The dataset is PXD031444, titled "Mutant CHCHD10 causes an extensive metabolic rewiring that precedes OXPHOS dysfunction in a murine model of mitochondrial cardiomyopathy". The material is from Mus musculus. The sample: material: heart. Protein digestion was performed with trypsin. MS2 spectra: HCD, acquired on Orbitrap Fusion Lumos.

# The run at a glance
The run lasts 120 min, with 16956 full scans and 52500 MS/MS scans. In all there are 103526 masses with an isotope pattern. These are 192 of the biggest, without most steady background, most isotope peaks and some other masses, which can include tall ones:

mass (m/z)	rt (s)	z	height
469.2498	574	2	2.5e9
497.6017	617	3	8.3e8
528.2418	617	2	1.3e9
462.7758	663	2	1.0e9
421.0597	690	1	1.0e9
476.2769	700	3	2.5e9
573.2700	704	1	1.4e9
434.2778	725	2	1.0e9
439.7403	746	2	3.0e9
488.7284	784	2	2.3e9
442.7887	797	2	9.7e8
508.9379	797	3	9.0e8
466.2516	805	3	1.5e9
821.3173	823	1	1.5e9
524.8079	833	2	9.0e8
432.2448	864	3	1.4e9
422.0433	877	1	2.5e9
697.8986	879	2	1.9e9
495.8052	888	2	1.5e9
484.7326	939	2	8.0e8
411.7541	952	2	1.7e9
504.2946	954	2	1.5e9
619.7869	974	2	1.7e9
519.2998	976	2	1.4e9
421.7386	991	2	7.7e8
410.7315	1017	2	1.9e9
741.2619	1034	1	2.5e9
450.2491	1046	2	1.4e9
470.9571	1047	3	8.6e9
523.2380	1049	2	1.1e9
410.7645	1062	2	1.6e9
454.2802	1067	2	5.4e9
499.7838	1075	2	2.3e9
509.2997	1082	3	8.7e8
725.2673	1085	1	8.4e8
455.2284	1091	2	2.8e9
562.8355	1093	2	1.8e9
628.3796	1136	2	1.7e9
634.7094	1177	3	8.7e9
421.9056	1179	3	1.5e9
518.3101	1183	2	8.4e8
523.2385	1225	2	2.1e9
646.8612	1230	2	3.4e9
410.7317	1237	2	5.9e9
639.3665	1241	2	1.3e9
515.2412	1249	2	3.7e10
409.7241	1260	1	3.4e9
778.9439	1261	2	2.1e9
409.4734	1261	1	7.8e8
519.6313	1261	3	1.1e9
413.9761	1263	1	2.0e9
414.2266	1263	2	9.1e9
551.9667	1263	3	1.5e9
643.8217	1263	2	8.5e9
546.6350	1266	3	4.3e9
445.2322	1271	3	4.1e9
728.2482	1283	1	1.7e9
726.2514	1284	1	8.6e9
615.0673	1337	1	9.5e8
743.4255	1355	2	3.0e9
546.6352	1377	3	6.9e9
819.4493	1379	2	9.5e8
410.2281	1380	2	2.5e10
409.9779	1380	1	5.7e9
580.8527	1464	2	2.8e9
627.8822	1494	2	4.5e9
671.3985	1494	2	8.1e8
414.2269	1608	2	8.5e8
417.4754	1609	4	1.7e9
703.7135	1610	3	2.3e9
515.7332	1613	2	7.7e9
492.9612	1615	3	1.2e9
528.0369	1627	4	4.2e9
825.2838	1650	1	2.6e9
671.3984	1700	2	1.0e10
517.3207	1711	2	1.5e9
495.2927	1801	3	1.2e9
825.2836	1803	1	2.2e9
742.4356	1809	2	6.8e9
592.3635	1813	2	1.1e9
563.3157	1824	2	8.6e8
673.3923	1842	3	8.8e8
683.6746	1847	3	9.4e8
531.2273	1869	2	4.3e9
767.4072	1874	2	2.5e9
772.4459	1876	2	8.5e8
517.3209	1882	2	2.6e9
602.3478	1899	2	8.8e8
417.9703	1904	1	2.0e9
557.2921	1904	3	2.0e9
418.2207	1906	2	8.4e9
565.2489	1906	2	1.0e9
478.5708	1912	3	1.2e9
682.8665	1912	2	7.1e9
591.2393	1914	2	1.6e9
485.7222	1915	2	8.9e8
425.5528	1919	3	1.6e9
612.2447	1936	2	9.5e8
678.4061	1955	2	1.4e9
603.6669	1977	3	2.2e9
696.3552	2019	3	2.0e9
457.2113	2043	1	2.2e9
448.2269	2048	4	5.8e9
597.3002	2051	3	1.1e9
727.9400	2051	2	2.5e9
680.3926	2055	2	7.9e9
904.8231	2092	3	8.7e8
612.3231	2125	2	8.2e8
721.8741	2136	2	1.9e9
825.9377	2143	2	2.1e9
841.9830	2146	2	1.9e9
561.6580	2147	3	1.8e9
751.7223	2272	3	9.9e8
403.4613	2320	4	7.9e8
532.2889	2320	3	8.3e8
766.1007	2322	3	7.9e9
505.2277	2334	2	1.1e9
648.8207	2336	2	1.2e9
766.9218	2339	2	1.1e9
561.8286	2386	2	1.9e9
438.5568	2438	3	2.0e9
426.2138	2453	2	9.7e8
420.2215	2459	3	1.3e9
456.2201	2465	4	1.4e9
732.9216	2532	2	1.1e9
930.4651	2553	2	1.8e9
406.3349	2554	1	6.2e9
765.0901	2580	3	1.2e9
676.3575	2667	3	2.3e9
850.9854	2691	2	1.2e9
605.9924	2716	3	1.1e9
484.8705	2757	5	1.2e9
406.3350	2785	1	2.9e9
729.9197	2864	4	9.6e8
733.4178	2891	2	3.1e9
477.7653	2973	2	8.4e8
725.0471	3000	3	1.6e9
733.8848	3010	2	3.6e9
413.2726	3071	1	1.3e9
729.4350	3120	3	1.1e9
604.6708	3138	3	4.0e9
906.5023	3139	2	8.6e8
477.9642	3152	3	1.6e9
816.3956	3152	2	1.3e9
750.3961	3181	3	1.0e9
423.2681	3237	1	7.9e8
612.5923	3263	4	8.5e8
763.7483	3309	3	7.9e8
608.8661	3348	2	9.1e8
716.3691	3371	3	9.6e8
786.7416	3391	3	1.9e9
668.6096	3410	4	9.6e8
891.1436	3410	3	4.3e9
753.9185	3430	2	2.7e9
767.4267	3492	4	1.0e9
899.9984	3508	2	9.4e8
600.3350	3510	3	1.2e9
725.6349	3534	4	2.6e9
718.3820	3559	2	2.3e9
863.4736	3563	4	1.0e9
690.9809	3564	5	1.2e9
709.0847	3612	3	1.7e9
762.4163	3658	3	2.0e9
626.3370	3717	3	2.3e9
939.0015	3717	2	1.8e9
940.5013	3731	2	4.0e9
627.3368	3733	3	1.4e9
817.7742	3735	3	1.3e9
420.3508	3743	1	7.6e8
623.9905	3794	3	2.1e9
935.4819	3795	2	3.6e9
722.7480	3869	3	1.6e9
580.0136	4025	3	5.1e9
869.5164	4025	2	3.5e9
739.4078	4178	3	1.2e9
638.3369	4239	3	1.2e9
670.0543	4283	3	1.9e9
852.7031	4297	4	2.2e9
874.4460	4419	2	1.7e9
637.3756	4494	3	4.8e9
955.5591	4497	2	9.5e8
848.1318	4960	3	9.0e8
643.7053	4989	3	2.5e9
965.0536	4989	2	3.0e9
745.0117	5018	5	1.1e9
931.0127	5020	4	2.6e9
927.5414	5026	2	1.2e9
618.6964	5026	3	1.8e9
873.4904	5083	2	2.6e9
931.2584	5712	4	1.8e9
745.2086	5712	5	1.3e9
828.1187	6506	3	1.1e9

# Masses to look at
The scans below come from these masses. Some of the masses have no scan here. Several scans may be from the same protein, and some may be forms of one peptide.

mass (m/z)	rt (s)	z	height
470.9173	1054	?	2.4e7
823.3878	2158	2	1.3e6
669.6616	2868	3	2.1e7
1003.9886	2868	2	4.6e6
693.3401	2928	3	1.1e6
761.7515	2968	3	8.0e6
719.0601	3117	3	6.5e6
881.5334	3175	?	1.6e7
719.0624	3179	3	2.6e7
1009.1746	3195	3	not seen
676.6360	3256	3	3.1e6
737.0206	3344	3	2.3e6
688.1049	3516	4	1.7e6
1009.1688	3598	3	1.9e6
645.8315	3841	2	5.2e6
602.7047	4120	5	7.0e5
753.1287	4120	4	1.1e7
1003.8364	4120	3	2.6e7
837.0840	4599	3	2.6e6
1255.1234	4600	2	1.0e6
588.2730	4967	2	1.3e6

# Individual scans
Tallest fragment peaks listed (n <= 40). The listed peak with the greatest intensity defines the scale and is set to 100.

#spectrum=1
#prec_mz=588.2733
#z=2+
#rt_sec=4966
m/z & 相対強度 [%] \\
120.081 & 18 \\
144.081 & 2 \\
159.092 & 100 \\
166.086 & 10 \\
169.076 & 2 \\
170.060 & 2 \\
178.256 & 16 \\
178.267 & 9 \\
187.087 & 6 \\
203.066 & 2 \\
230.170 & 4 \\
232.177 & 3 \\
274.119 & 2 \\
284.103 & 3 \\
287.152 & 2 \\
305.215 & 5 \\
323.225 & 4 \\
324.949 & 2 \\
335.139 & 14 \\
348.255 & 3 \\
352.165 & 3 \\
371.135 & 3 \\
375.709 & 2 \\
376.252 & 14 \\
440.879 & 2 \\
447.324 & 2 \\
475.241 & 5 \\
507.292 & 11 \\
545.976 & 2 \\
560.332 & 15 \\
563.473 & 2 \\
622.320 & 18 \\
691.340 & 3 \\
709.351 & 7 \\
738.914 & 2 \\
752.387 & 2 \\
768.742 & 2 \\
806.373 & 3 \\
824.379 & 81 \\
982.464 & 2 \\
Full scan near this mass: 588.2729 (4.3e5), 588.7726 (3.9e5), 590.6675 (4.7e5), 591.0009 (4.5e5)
Fragment assignments:
166.09,y1 +F
352.17,y2 +W
376.25,b1 +(+304.21)-A
507.29,b2 +M
622.32,b3 +D
709.35,b4 +S
824.38,b5 +D
691.34,b4-H2O
806.37,b5-H2O
348.26,a1
203.07,int DS
120.08,imm(F)
159.09,imm(W)
305.22,whole tag
Peptide: (+304.21)-AMDSDWF (confident, 99%)
Protein: Trifunctional enzyme subunit beta, mitochondrial (Hadhb, Q99JY0)

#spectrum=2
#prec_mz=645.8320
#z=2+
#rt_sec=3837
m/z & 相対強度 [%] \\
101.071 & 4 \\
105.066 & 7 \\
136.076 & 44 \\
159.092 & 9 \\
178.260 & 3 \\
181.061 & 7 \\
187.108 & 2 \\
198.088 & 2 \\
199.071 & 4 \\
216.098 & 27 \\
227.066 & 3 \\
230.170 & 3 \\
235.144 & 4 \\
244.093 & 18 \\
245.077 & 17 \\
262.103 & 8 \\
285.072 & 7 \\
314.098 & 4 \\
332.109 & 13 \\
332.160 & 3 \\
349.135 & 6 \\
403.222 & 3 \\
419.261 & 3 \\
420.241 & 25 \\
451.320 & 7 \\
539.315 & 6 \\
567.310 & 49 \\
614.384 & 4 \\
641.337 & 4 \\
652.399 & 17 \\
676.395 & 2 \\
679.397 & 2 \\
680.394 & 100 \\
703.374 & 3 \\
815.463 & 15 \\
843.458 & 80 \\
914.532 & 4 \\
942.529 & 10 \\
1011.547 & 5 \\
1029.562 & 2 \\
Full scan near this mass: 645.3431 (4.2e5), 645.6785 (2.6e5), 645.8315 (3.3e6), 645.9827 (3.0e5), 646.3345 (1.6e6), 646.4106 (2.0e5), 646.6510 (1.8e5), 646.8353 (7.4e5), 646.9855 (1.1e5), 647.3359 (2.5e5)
Fragment assignments:
262.10,y2 +QD
349.14,y3 +S
420.24,b1 +(+304.21)-D
567.31,b2 +F
680.39,b3 +I
843.46,b4 +Y
942.53,b5 +V
1029.56,b6 +S
244.09,y2-H2O
245.08,y2-NH3
332.11,y3-NH3
1011.55,b6-H2O
539.32,a2
652.40,a3
815.46,a4
914.53,a5
187.11,int VS
198.09,int SQ-H2O
216.10,int SQ
101.07,imm(Q)
136.08,imm(Y)
Peptide: (+304.21)-DFIYVSQD (confident, 99%)
Protein: Trifunctional enzyme subunit beta, mitochondrial (Hadhb, Q99JY0)

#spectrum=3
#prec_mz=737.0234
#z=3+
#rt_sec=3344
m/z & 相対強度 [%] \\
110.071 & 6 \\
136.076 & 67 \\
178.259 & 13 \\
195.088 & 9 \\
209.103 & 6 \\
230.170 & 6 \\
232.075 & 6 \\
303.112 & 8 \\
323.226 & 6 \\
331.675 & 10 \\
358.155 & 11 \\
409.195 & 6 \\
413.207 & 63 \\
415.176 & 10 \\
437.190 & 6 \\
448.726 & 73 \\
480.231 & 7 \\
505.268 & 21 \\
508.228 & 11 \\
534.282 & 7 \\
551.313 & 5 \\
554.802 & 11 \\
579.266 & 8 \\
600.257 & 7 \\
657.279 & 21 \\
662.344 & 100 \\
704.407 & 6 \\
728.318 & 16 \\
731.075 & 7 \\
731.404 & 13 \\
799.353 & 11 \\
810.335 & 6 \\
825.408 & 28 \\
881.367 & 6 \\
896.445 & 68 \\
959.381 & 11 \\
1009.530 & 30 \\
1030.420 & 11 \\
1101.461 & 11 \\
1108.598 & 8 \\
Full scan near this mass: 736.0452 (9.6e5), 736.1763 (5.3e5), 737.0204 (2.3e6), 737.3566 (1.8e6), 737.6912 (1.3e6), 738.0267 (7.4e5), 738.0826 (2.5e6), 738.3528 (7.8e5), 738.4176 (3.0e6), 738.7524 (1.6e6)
Fragment assignments:
358.16,y3 +HAM
415.18,y4 +G
600.26,y6 +GQ
657.28,y7 +G
728.32,y8 +A
799.35,y9 +A
959.38,y10 +C(+57.02)
1030.42,y11 +A
1101.46,y12 +A
534.28,b3 +(+304.21)-DGG
662.34,b4 +Q
825.41,b5 +Y
896.45,b6 +A
1009.53,b7 +L
1108.60,b8 +V
195.09,int GH
209.10,int HA
232.08,int AC(+57.02)
303.11,int AAC(+57.02)
110.07,imm(H)
136.08,imm(Y)
Peptide: (+304.21)-DGGQYALVAAC(+57.02)AAGGQGHAM (confident, 99%)
Protein: Trifunctional enzyme subunit beta, mitochondrial (Hadhb, Q99JY0)

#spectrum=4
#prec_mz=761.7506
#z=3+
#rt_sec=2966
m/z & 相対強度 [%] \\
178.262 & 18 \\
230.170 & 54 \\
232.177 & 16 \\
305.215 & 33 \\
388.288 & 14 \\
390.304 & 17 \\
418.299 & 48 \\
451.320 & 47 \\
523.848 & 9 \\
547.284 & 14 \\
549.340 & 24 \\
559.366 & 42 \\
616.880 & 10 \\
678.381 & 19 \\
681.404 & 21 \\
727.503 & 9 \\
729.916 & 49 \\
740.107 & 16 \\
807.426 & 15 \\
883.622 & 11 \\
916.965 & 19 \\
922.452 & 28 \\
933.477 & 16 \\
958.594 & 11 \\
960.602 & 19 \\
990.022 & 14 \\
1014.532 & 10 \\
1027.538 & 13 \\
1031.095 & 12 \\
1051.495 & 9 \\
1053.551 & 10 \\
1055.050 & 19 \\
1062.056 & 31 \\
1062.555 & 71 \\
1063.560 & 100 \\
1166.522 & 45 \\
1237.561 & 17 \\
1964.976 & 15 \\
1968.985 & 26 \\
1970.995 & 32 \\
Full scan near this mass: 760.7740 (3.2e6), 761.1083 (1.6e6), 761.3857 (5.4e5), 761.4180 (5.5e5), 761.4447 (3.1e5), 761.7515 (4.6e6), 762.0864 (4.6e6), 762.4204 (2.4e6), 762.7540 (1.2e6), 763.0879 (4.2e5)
Fragment assignments:
451.32,y1 +K(+304.21)
883.62,y2 +K(+304.21)
523.85,y3++ +Y
559.37,y4++ +A
616.88,y5++ +D
681.40,y6++ +E
933.48,y10++
418.30,b1 +(+304.21)-L
549.34,b2 +M
678.38,b3 +E
807.43,b4 +E
922.45,b5 +D
1051.50,b6 +E
1166.52,b7 +D
1237.56,b8 +A
916.97,b10++ +YK(+304.21)
729.92,y7-H2O++
390.30,a1
305.22,whole tag
Peptide: (+304.21)-LMEEDEDAYK(+304.21)K(+304.21) (confident, 99%)
Protein: Large ribosomal subunit protein uL18 (Rpl5, P47962)

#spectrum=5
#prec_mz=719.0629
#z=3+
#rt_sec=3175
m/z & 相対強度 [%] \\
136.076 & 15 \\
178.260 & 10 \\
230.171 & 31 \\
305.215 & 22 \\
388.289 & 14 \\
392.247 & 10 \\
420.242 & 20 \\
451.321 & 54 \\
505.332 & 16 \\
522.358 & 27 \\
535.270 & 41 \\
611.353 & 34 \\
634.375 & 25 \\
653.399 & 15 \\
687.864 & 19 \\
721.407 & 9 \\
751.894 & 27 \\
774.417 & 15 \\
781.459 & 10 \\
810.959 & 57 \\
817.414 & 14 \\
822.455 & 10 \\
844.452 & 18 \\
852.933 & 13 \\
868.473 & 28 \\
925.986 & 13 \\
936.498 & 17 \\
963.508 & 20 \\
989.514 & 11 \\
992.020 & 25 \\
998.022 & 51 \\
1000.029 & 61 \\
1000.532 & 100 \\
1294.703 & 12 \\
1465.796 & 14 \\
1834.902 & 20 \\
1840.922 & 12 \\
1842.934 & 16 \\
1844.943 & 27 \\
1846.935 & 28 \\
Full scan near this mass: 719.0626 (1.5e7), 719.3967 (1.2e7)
Fragment assignments:
451.32,y1 +K(+304.21)
522.36,y2 +A
653.40,y3 +M
781.46,y4 +Q
1294.70,y9
810.96,y12++ +GIR
868.47,y13++ +N(+0.98)
420.24,b1 +(+304.21)-D
535.27,b2 +N(+0.98)
687.86,b10++
751.89,b11++ +Q
817.41,b12++ +M
852.93,b13++ +A
505.33,y2-NH3
844.45,b5-NH3
392.25,a1
305.22,whole tag
Peptide: (+304.21)-DN(+0.98)GIRPSSLEQMAK(+304.21) (confident, 99%)
Protein: Trifunctional enzyme subunit beta, mitochondrial (Hadhb, Q99JY0)

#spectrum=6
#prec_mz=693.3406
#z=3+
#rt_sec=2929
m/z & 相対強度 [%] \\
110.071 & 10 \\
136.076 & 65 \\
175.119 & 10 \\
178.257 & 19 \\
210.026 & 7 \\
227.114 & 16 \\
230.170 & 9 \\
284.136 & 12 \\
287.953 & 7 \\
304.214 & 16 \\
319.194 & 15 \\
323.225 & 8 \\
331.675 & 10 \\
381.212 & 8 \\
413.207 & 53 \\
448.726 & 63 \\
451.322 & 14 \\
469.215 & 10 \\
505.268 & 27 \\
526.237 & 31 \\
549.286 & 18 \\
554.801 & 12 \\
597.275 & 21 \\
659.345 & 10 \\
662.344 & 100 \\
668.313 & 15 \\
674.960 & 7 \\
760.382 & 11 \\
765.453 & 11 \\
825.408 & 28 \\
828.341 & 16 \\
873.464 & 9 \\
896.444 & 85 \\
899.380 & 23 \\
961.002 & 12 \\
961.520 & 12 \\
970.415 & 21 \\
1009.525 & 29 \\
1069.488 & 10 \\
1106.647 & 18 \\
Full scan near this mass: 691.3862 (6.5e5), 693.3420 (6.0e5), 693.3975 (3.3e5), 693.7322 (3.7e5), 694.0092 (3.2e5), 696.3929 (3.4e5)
Against scan 3, this peptide measures about 131.05 Da lighter. Recurring here: scan 3's b4, b5, b6 and b7. Shifted by that mass: that scan's y3 to 227.11 (y2 here), y4 to 284.14 (y3 here), y6 to 469.22 (y5 here), y7 to 526.24 (y6 here), y8 to 597.28 (y7 here).
Fragment assignments:
227.11,y2 +HA
284.14,y3 +G
469.22,y5 +GQ
526.24,y6 +G
597.28,y7 +A
668.31,y8 +A
828.34,y9 +C(+57.02)
899.38,y10 +A
970.42,y11 +A
1069.49,y12 +V
662.34,b4
825.41,b5 +Y
896.44,b6 +A
1009.53,b7 +L
110.07,imm(H)
136.08,imm(Y)
Peptide: (+304.21)-DGGQYALVAAC(+57.02)AAGGQGHA (confident, 99%)
Protein: Trifunctional enzyme subunit beta, mitochondrial (Hadhb, Q99JY0)

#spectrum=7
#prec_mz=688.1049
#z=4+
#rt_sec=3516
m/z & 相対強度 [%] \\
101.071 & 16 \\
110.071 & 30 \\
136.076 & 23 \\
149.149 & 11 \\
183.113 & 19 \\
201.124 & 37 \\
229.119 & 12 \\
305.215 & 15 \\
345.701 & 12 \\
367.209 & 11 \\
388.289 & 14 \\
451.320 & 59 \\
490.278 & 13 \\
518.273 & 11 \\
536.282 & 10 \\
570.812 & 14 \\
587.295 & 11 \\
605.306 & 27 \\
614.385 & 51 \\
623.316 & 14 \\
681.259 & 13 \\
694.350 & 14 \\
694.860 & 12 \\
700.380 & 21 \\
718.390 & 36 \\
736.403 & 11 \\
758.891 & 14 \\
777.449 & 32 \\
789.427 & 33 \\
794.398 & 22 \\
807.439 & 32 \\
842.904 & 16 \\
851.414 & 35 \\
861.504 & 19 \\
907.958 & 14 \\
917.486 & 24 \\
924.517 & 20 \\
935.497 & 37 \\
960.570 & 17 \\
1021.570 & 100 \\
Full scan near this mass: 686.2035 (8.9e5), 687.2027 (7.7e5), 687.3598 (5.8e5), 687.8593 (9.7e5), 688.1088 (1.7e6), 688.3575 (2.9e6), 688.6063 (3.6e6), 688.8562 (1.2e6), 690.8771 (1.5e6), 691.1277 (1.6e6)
Fragment assignments:
451.32,y1 +K(+304.21)
614.39,y2 +Y
777.45,y3 +Y
924.52,y4 +F
1021.57,y5 +P
694.35,y8++ +NDH
794.40,y10++ +AE
851.41,y11++ +N
907.96,y12++ +L
229.12,b2 +EV
536.28,b5 +LGH
623.32,b6 +S
736.40,b7 +I
807.44,b8 +A
935.50,b9 +Q
842.90,y11-NH3++
518.27,b5-H2O
605.31,b6-H2O
718.39,b7-H2O
789.43,b8-H2O
917.49,b9-H2O
201.12,a2
101.07,imm(Q)
110.07,imm(H)
136.08,imm(Y)
305.22,whole tag
Peptide: EVLGHSIAQLNAENDHPFYYK(+304.21) (confident, 99%)
Protein: Kininogen-1 (Kng1, O08677)

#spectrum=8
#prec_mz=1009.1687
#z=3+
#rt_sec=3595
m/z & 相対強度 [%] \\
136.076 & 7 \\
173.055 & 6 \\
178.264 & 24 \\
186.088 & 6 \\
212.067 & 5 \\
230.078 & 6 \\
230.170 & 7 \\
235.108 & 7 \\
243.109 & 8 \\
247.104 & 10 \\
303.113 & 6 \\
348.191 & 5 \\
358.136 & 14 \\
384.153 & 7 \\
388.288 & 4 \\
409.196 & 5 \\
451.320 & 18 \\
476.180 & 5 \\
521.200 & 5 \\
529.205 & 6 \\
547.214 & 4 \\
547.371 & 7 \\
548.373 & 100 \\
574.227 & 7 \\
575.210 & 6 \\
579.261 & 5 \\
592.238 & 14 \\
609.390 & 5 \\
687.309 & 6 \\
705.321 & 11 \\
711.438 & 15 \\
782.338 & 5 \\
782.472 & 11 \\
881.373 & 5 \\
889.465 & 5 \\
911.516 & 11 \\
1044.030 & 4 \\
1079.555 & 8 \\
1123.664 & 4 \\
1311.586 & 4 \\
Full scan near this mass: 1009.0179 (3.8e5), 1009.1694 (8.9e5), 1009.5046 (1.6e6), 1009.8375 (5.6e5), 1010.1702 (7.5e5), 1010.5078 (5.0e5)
Fragment assignments:
451.32,y1 +K(+304.21)
548.37,y2 +P
711.44,y3 +Y
782.47,y4 +A
911.52,y5 +E
1123.66,y7 +IV
889.47,y14++
173.06,b2 +DG
230.08,b3 +G
358.14,b4 +Q
521.20,b5 +Y
592.24,b6 +A
705.32,b7 +L
212.07,b3-H2O
574.23,b6-H2O
575.21,b6-NH3
687.31,b7-H2O
186.09,int GQ
235.11,int YA
243.11,int GGQ
303.11,int AAC(+57.02)
348.19,int YAL
136.08,imm(Y)
Peptide: DGGQYALVAAC(+57.02)AAGGQGHAM(+15.99)IVEAYPK(+304.21) (fairly confident, 85%); else DGGQYALVAAC(+57.02)AAGGQGH(+15.99)AMIVEAYPK(+304.21) (doubtful, 10%)
Protein: Trifunctional enzyme subunit beta, mitochondrial (Hadhb, Q99JY0)

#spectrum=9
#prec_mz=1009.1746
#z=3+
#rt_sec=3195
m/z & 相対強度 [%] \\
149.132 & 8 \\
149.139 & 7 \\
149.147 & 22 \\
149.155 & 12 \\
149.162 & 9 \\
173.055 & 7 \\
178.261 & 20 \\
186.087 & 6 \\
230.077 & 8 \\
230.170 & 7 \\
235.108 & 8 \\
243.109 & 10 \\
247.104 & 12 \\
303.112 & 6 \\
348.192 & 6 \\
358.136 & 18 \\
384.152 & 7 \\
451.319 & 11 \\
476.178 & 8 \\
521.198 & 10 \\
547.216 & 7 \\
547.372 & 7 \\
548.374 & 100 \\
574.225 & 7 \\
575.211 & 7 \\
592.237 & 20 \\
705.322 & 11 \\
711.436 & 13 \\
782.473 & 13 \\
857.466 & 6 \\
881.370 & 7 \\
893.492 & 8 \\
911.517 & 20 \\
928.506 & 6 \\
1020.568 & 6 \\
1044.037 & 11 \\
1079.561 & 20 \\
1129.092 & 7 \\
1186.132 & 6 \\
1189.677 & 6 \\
The same precursor as scan 8, but 7 min earlier. Recurring here: that scan's b5, b6, b7, y1, y2, y3, y4 and y5.
Fragment assignments:
451.32,y1 +K(+304.21)
548.37,y2 +P
711.44,y3 +Y
782.47,y4 +A
911.52,y5 +E
173.06,b2 +DG
230.08,b3 +G
358.14,b4 +Q
521.20,b5 +Y
592.24,b6 +A
705.32,b7 +L
574.23,b6-H2O
575.21,b6-NH3
186.09,int GQ
235.11,int YA
243.11,int GGQ
303.11,int AAC(+57.02)
348.19,int YAL
Peptide: DGGQYALVAAC(+57.02)AAGGQGHAM(+15.99)IVEAYPK(+304.21) (leaning, 80%); else DGGQYALVAAC(+57.02)AAGGQGH(+15.99)AMIVEAYPK(+304.21) (doubtful, 10%)
Protein: Trifunctional enzyme subunit beta, mitochondrial (Hadhb, Q99JY0)

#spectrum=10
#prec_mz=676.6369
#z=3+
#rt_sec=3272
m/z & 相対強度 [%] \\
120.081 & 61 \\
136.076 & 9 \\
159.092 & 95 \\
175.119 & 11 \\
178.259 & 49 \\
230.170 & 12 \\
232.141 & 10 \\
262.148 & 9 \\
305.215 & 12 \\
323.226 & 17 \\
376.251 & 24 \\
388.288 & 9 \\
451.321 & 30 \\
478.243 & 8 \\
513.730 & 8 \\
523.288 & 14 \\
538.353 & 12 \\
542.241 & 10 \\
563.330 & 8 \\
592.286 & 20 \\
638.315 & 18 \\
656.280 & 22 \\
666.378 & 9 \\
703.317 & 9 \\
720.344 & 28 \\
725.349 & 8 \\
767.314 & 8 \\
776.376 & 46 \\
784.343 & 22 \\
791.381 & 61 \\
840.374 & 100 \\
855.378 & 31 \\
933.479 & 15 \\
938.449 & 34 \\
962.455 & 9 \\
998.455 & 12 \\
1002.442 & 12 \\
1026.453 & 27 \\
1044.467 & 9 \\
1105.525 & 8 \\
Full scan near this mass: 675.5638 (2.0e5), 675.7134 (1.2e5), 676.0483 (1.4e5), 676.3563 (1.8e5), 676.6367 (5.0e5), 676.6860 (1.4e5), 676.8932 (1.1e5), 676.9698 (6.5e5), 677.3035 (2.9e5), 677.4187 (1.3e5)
Fragment assignments:
175.12,y1 +R
232.14,y2 +G
542.24,y4 +YM(+15.99)
656.28,y5 +N
784.34,y6 +Q
855.38,y7 +A
1002.44,y8 +F
376.25,b1 +(+304.21)-A
523.29,b2 +M(+15.99)
638.32,b3 +D
725.35,b4 +S
840.37,b5 +D
1026.45,b6 +W
478.24,y4-CH4SO
592.29,y5-CH4SO
720.34,y6-CH4SO
767.31,y6-NH3
791.38,y7-CH4SO
938.45,y8-CH4SO
776.38,b5-CH4SO
962.46,b6-CH4SO
998.46,a6
120.08,imm(F)
136.08,imm(Y)
159.09,imm(W)
305.22,whole tag
Peptide: (+304.21)-AM(+15.99)DSDWFAQNYM(+15.99)GR (confident, 99%)
Protein: Trifunctional enzyme subunit beta, mitochondrial (Hadhb, Q99JY0)

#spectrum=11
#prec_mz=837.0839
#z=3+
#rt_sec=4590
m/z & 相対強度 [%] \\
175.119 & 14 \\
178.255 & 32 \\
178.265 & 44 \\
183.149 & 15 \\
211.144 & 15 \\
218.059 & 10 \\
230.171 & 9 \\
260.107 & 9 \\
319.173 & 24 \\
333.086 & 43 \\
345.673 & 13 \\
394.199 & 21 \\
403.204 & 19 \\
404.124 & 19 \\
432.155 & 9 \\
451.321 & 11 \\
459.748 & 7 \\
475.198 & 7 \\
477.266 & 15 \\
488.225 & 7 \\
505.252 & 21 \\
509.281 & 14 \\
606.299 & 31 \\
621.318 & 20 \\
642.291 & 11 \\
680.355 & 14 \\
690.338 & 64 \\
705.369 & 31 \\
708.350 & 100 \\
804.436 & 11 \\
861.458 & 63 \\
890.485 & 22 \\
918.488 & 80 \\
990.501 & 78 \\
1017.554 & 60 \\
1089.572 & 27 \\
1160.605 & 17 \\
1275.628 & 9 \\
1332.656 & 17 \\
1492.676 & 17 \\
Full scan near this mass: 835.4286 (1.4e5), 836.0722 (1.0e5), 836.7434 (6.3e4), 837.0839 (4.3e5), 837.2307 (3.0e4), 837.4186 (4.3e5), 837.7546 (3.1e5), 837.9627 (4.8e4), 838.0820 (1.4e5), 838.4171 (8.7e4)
Fragment assignments:
175.12,y1 +R
319.17,y3 +GS
505.25,y4 +W
606.30,y5 +T
705.37,y6 +V
804.44,y7 +V
861.46,y8 +G
990.50,y9 +E
1089.57,y10 +V
1160.61,y11 +A
1275.63,y12 +D
1332.66,y13 +G
1492.68,y14 +C(+57.02)
477.27,b2 +(+304.21)-GD
621.32,b4 +SG
708.35,b5 +S
918.49,b7 +PL
1017.55,b8 +V
488.23,y4-NH3
690.34,b5-H2O
680.36,a5
890.49,a7
183.15,int PL-CO
211.14,int PL
218.06,int C(+57.02)G
260.11,int VC(+57.02)
333.09,int C(+57.02)GD
404.12,int C(+57.02)GDA
432.16,int VC(+57.02)GD
642.29,int PLVC(+57.02)GD
Peptide: (+304.21)-GDSGSPLVC(+57.02)GDAVEGVVTWGSR (confident, 99%)
Protein: Complement factor D (Cfd, P03953)

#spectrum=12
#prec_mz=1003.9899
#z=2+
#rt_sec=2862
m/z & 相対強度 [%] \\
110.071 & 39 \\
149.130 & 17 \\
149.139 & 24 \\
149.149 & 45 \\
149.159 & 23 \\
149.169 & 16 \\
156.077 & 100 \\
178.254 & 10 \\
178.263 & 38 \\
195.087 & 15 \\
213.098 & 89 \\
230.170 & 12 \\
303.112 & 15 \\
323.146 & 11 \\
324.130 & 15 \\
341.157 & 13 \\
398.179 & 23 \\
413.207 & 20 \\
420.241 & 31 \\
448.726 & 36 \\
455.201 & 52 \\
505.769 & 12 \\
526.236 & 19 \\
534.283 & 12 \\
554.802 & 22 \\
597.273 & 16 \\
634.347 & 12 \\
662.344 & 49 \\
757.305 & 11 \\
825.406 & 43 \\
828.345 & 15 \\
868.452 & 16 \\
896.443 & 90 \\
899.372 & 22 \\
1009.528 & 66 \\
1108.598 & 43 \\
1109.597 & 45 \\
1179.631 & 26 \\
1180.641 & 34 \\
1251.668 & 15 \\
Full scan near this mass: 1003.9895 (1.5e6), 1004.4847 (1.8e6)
Against scan 6, this peptide measures about 71.03 Da lighter. The peaks in common include that scan's b4, b5, b6 and b7. Moved by the same mass: scan 6's y2 to 156.08 (y1 here), y3 to 213.10 (y2 here), y5 to 398.18 (y4 here), y6 to 455.20 (y5 here), y7 to 526.24 (y6 here).
Fragment assignments:
156.08,y1 +H
213.10,y2 +G
341.16,y3 +Q
398.18,y4 +G
455.20,y5 +G
526.24,y6 +A
597.27,y7 +A
757.31,y8 +C(+57.02)
828.35,y9 +A
899.37,y10 +A
420.24,b1 +(+304.21)-D
534.28,b3 +GG
662.34,b4 +Q
825.41,b5 +Y
896.44,b6 +A
1009.53,b7 +L
1108.60,b8 +V
1179.63,b9 +A
195.09,y2-H2O
323.15,y3-H2O
324.13,y3-NH3
634.35,a4
868.45,a6
303.11,int AAC(+57.02)
110.07,imm(H)
1109.60,b8 M+1
1180.64,b9 M+1
Peptide: (+304.21)-DGGQYALVAAC(+57.02)AAGGQGH (confident, 99%)
Protein: Trifunctional enzyme subunit beta, mitochondrial (Hadhb, Q99JY0)

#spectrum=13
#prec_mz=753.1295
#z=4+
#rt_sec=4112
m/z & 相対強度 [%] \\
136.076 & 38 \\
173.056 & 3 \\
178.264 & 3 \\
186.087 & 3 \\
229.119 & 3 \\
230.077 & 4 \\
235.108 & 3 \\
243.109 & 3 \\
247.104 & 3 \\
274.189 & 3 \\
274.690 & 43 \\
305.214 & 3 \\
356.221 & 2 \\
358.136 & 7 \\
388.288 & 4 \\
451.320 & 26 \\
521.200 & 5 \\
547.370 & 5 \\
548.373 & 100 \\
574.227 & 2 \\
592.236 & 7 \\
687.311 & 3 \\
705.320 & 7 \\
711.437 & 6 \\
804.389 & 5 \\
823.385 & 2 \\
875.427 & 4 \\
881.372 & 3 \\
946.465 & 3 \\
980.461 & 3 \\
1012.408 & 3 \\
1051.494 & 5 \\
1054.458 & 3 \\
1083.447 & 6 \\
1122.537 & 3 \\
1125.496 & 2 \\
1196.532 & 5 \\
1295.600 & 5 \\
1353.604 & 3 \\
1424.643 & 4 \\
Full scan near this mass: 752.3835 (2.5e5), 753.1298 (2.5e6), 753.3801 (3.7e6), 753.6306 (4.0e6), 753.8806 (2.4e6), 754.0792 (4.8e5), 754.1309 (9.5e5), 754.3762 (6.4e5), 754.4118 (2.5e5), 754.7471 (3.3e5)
Relative to scan 8, this peptide measures about 16.00 Da lighter. Shared peaks include scan 8's b3, b4, b5, b6, b7, y1, y2 and y3.
Fragment assignments:
451.32,y1 +K(+304.21)
548.37,y2 +P
274.69,y2++
711.44,y3 +Y
356.22,y3++
173.06,b2 +DG
230.08,b3 +G
358.14,b4 +Q
521.20,b5 +Y
592.24,b6 +A
705.32,b7 +L
804.39,b8 +V
875.43,b9 +A
946.47,b10 +A
574.23,b6-H2O
687.31,b7-H2O
186.09,int GQ
229.12,int VE
235.11,int YA
243.11,int GGQ
136.08,imm(Y)
305.21,whole tag
Peptide: DGGQYALVAAC(+57.02)AAGGQGHAMIVEAYPK(+304.21) (fairly confident, 90%)
Protein: Trifunctional enzyme subunit beta, mitochondrial (Hadhb, Q99JY0)

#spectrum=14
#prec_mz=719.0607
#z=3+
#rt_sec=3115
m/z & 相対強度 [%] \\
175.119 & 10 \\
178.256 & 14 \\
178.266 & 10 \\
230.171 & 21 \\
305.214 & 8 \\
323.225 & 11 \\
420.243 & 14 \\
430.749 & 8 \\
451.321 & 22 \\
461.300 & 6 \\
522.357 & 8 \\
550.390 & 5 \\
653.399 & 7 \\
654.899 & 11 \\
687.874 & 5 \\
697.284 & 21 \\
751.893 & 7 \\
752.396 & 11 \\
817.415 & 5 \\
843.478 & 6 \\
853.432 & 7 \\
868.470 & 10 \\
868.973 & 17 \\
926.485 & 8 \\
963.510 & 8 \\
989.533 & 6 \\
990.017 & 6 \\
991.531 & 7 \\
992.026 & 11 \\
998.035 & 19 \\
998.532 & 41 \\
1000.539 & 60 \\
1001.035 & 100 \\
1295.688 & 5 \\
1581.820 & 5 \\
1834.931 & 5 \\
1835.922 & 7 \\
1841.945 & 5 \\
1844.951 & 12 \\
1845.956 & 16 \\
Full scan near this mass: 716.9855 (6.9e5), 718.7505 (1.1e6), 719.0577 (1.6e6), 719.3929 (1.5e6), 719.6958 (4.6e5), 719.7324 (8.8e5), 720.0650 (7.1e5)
The same precursor as scan 5. A modification may sit on another residue here, which would move the fragments between the two sites. Shared peaks include that scan's b1, b11++, b12++, y1, y2, y3 and y13++.
Fragment assignments:
451.32,y1 +K(+304.21)
522.36,y2 +A
653.40,y3 +M
1295.69,y9
868.47,y13++
420.24,b1 +(+304.21)-D
430.75,b5++
751.89,b11++
817.42,b12++ +M
305.21,whole tag
752.40,b11++ M+1
868.97,y13++ M+1
Peptide: (+304.21)-DNGIRPSSLEQ(+0.98)MAK(+304.21) (tentative, 50%); else (+304.21)-DN(+0.98)GIRPSSLEQMAK(+304.21) (doubtful, 5%)
Protein: Trifunctional enzyme subunit beta, mitochondrial (Hadhb, Q99JY0), if the peptide is right

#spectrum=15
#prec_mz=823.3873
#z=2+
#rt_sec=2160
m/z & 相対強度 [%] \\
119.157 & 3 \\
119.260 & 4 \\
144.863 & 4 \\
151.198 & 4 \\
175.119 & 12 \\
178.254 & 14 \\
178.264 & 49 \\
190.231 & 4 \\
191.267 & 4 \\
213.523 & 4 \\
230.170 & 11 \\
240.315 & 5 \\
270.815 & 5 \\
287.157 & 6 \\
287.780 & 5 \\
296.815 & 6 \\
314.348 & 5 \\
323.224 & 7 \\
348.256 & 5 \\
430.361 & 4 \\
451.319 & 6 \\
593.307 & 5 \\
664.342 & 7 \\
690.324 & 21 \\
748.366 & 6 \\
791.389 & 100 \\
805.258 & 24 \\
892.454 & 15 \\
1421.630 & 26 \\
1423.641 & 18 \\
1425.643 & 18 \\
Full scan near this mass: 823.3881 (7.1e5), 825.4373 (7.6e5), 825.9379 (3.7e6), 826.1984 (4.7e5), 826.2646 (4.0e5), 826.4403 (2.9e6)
Fragment assignments:
175.12,y1 +R
593.31,b2 +(+304.21)-C(+57.02)Q
664.34,b3 +A
892.45,b5 +LD
690.32,y6-CH4SO
791.39,p-CH4SO++
Peptide: (+304.21)-C(+57.02)QALDM(+15.99)TEMAR (tentative, 55%); else (+304.21)-C(+57.02)QALDMTEM(+15.99)AR (doubtful, 35%)
Protein: Kininogen-1 (Kng1, O08677)

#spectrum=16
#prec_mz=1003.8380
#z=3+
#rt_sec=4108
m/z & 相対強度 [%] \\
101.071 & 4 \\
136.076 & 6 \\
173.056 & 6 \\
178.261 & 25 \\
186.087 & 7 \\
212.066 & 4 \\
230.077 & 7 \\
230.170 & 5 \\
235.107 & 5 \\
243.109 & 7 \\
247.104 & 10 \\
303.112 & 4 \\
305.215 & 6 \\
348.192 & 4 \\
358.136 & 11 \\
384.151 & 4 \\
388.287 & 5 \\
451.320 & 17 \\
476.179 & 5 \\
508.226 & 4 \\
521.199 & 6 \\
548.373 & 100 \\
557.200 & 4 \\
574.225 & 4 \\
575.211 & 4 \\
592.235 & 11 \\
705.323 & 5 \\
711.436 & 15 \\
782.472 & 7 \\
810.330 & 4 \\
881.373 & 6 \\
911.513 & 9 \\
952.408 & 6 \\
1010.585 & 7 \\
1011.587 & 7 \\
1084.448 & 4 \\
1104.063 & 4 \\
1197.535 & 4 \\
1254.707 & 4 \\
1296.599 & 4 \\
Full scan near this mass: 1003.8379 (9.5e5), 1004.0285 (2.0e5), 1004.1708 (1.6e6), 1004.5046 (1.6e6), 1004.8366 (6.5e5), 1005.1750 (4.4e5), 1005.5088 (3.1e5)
Same neutral mass as scan 13, at another charge and at about the same time. Shared peaks include scan 13's b3, b4, b5, b6, b7, y1, y2 and y3.
Fragment assignments:
451.32,y1 +K(+304.21)
548.37,y2 +P
711.44,y3 +Y
782.47,y4 +A
911.51,y5 +E
1010.59,y6 +V
1254.71,y8 +MI
173.06,b2 +DG
230.08,b3 +G
358.14,b4 +Q
521.20,b5 +Y
592.24,b6 +A
705.32,b7 +L
212.07,b3-H2O
574.23,b6-H2O
575.21,b6-NH3
186.09,int GQ
235.11,int YA
243.11,int GGQ
303.11,int AAC(+57.02)
348.19,int YAL
101.07,imm(Q)
136.08,imm(Y)
305.22,whole tag
1011.59,y6 M+1
Peptide: DGGQYALVAAC(+57.02)AAGGQGHAMIVEAYPK(+304.21) (confident, 99%)
Protein: Trifunctional enzyme subunit beta, mitochondrial (Hadhb, Q99JY0)

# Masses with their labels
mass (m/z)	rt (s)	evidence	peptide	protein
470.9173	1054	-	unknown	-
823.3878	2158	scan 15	(+304.21)-C(+57.02)QALDM(+15.99)TEMAR (site uncertain)	Kng1
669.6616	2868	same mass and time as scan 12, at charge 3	(+304.21)-DGGQYALVAAC(+57.02)AAGGQGH	Hadhb
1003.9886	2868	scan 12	(+304.21)-DGGQYALVAAC(+57.02)AAGGQGH	Hadhb
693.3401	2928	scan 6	(+304.21)-DGGQYALVAAC(+57.02)AAGGQGHA	Hadhb
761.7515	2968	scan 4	(+304.21)-LMEEDEDAYK(+304.21)K(+304.21)	Rpl5
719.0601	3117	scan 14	(+304.21)-DNGIRPSSLEQ(+0.98)MAK(+304.21) (uncertain)	Hadhb, if the peptide is right
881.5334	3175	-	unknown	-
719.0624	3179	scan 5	(+304.21)-DN(+0.98)GIRPSSLEQMAK(+304.21)	Hadhb
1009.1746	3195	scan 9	DGGQYALVAAC(+57.02)AAGGQGHAM(+15.99)IVEAYPK(+304.21) (site uncertain)	Hadhb
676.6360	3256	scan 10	(+304.21)-AM(+15.99)DSDWFAQNYM(+15.99)GR	Hadhb
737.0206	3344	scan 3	(+304.21)-DGGQYALVAAC(+57.02)AAGGQGHAM	Hadhb
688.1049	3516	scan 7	EVLGHSIAQLNAENDHPFYYK(+304.21)	Kng1
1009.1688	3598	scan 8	DGGQYALVAAC(+57.02)AAGGQGHAM(+15.99)IVEAYPK(+304.21) (site uncertain)	Hadhb
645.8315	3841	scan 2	(+304.21)-DFIYVSQD	Hadhb
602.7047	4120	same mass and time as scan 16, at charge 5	DGGQYALVAAC(+57.02)AAGGQGHAMIVEAYPK(+304.21)	Hadhb
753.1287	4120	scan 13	DGGQYALVAAC(+57.02)AAGGQGHAMIVEAYPK(+304.21)	Hadhb
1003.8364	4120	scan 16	DGGQYALVAAC(+57.02)AAGGQGHAMIVEAYPK(+304.21)	Hadhb
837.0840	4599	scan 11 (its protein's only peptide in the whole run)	(+304.21)-GDSGSPLVC(+57.02)GDAVEGVVTWGSR	Cfd (rests on one peptide)
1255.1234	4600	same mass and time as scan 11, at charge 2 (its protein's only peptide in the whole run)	(+304.21)-GDSGSPLVC(+57.02)GDAVEGVVTWGSR	Cfd (rests on one peptide)
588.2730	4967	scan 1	(+304.21)-AMDSDWF	Hadhb

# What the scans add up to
- Scans 1, 2, 3, 5, 6, 8, 9, 10, 12, 13 and 16: 8 peptides of Trifunctional enzyme subunit beta, mitochondrial (Hadhb, Q99JY0). These scans cover residues 279-292, 340-347, 393-406 and 449-475 of its 475 residues. Scan 14 may belong here too.
- Scans 7 and 15: 2 peptides of Kininogen-1 (Kng1, O08677). These scans cover residues 279-299 and 369-379 of its 661 residues.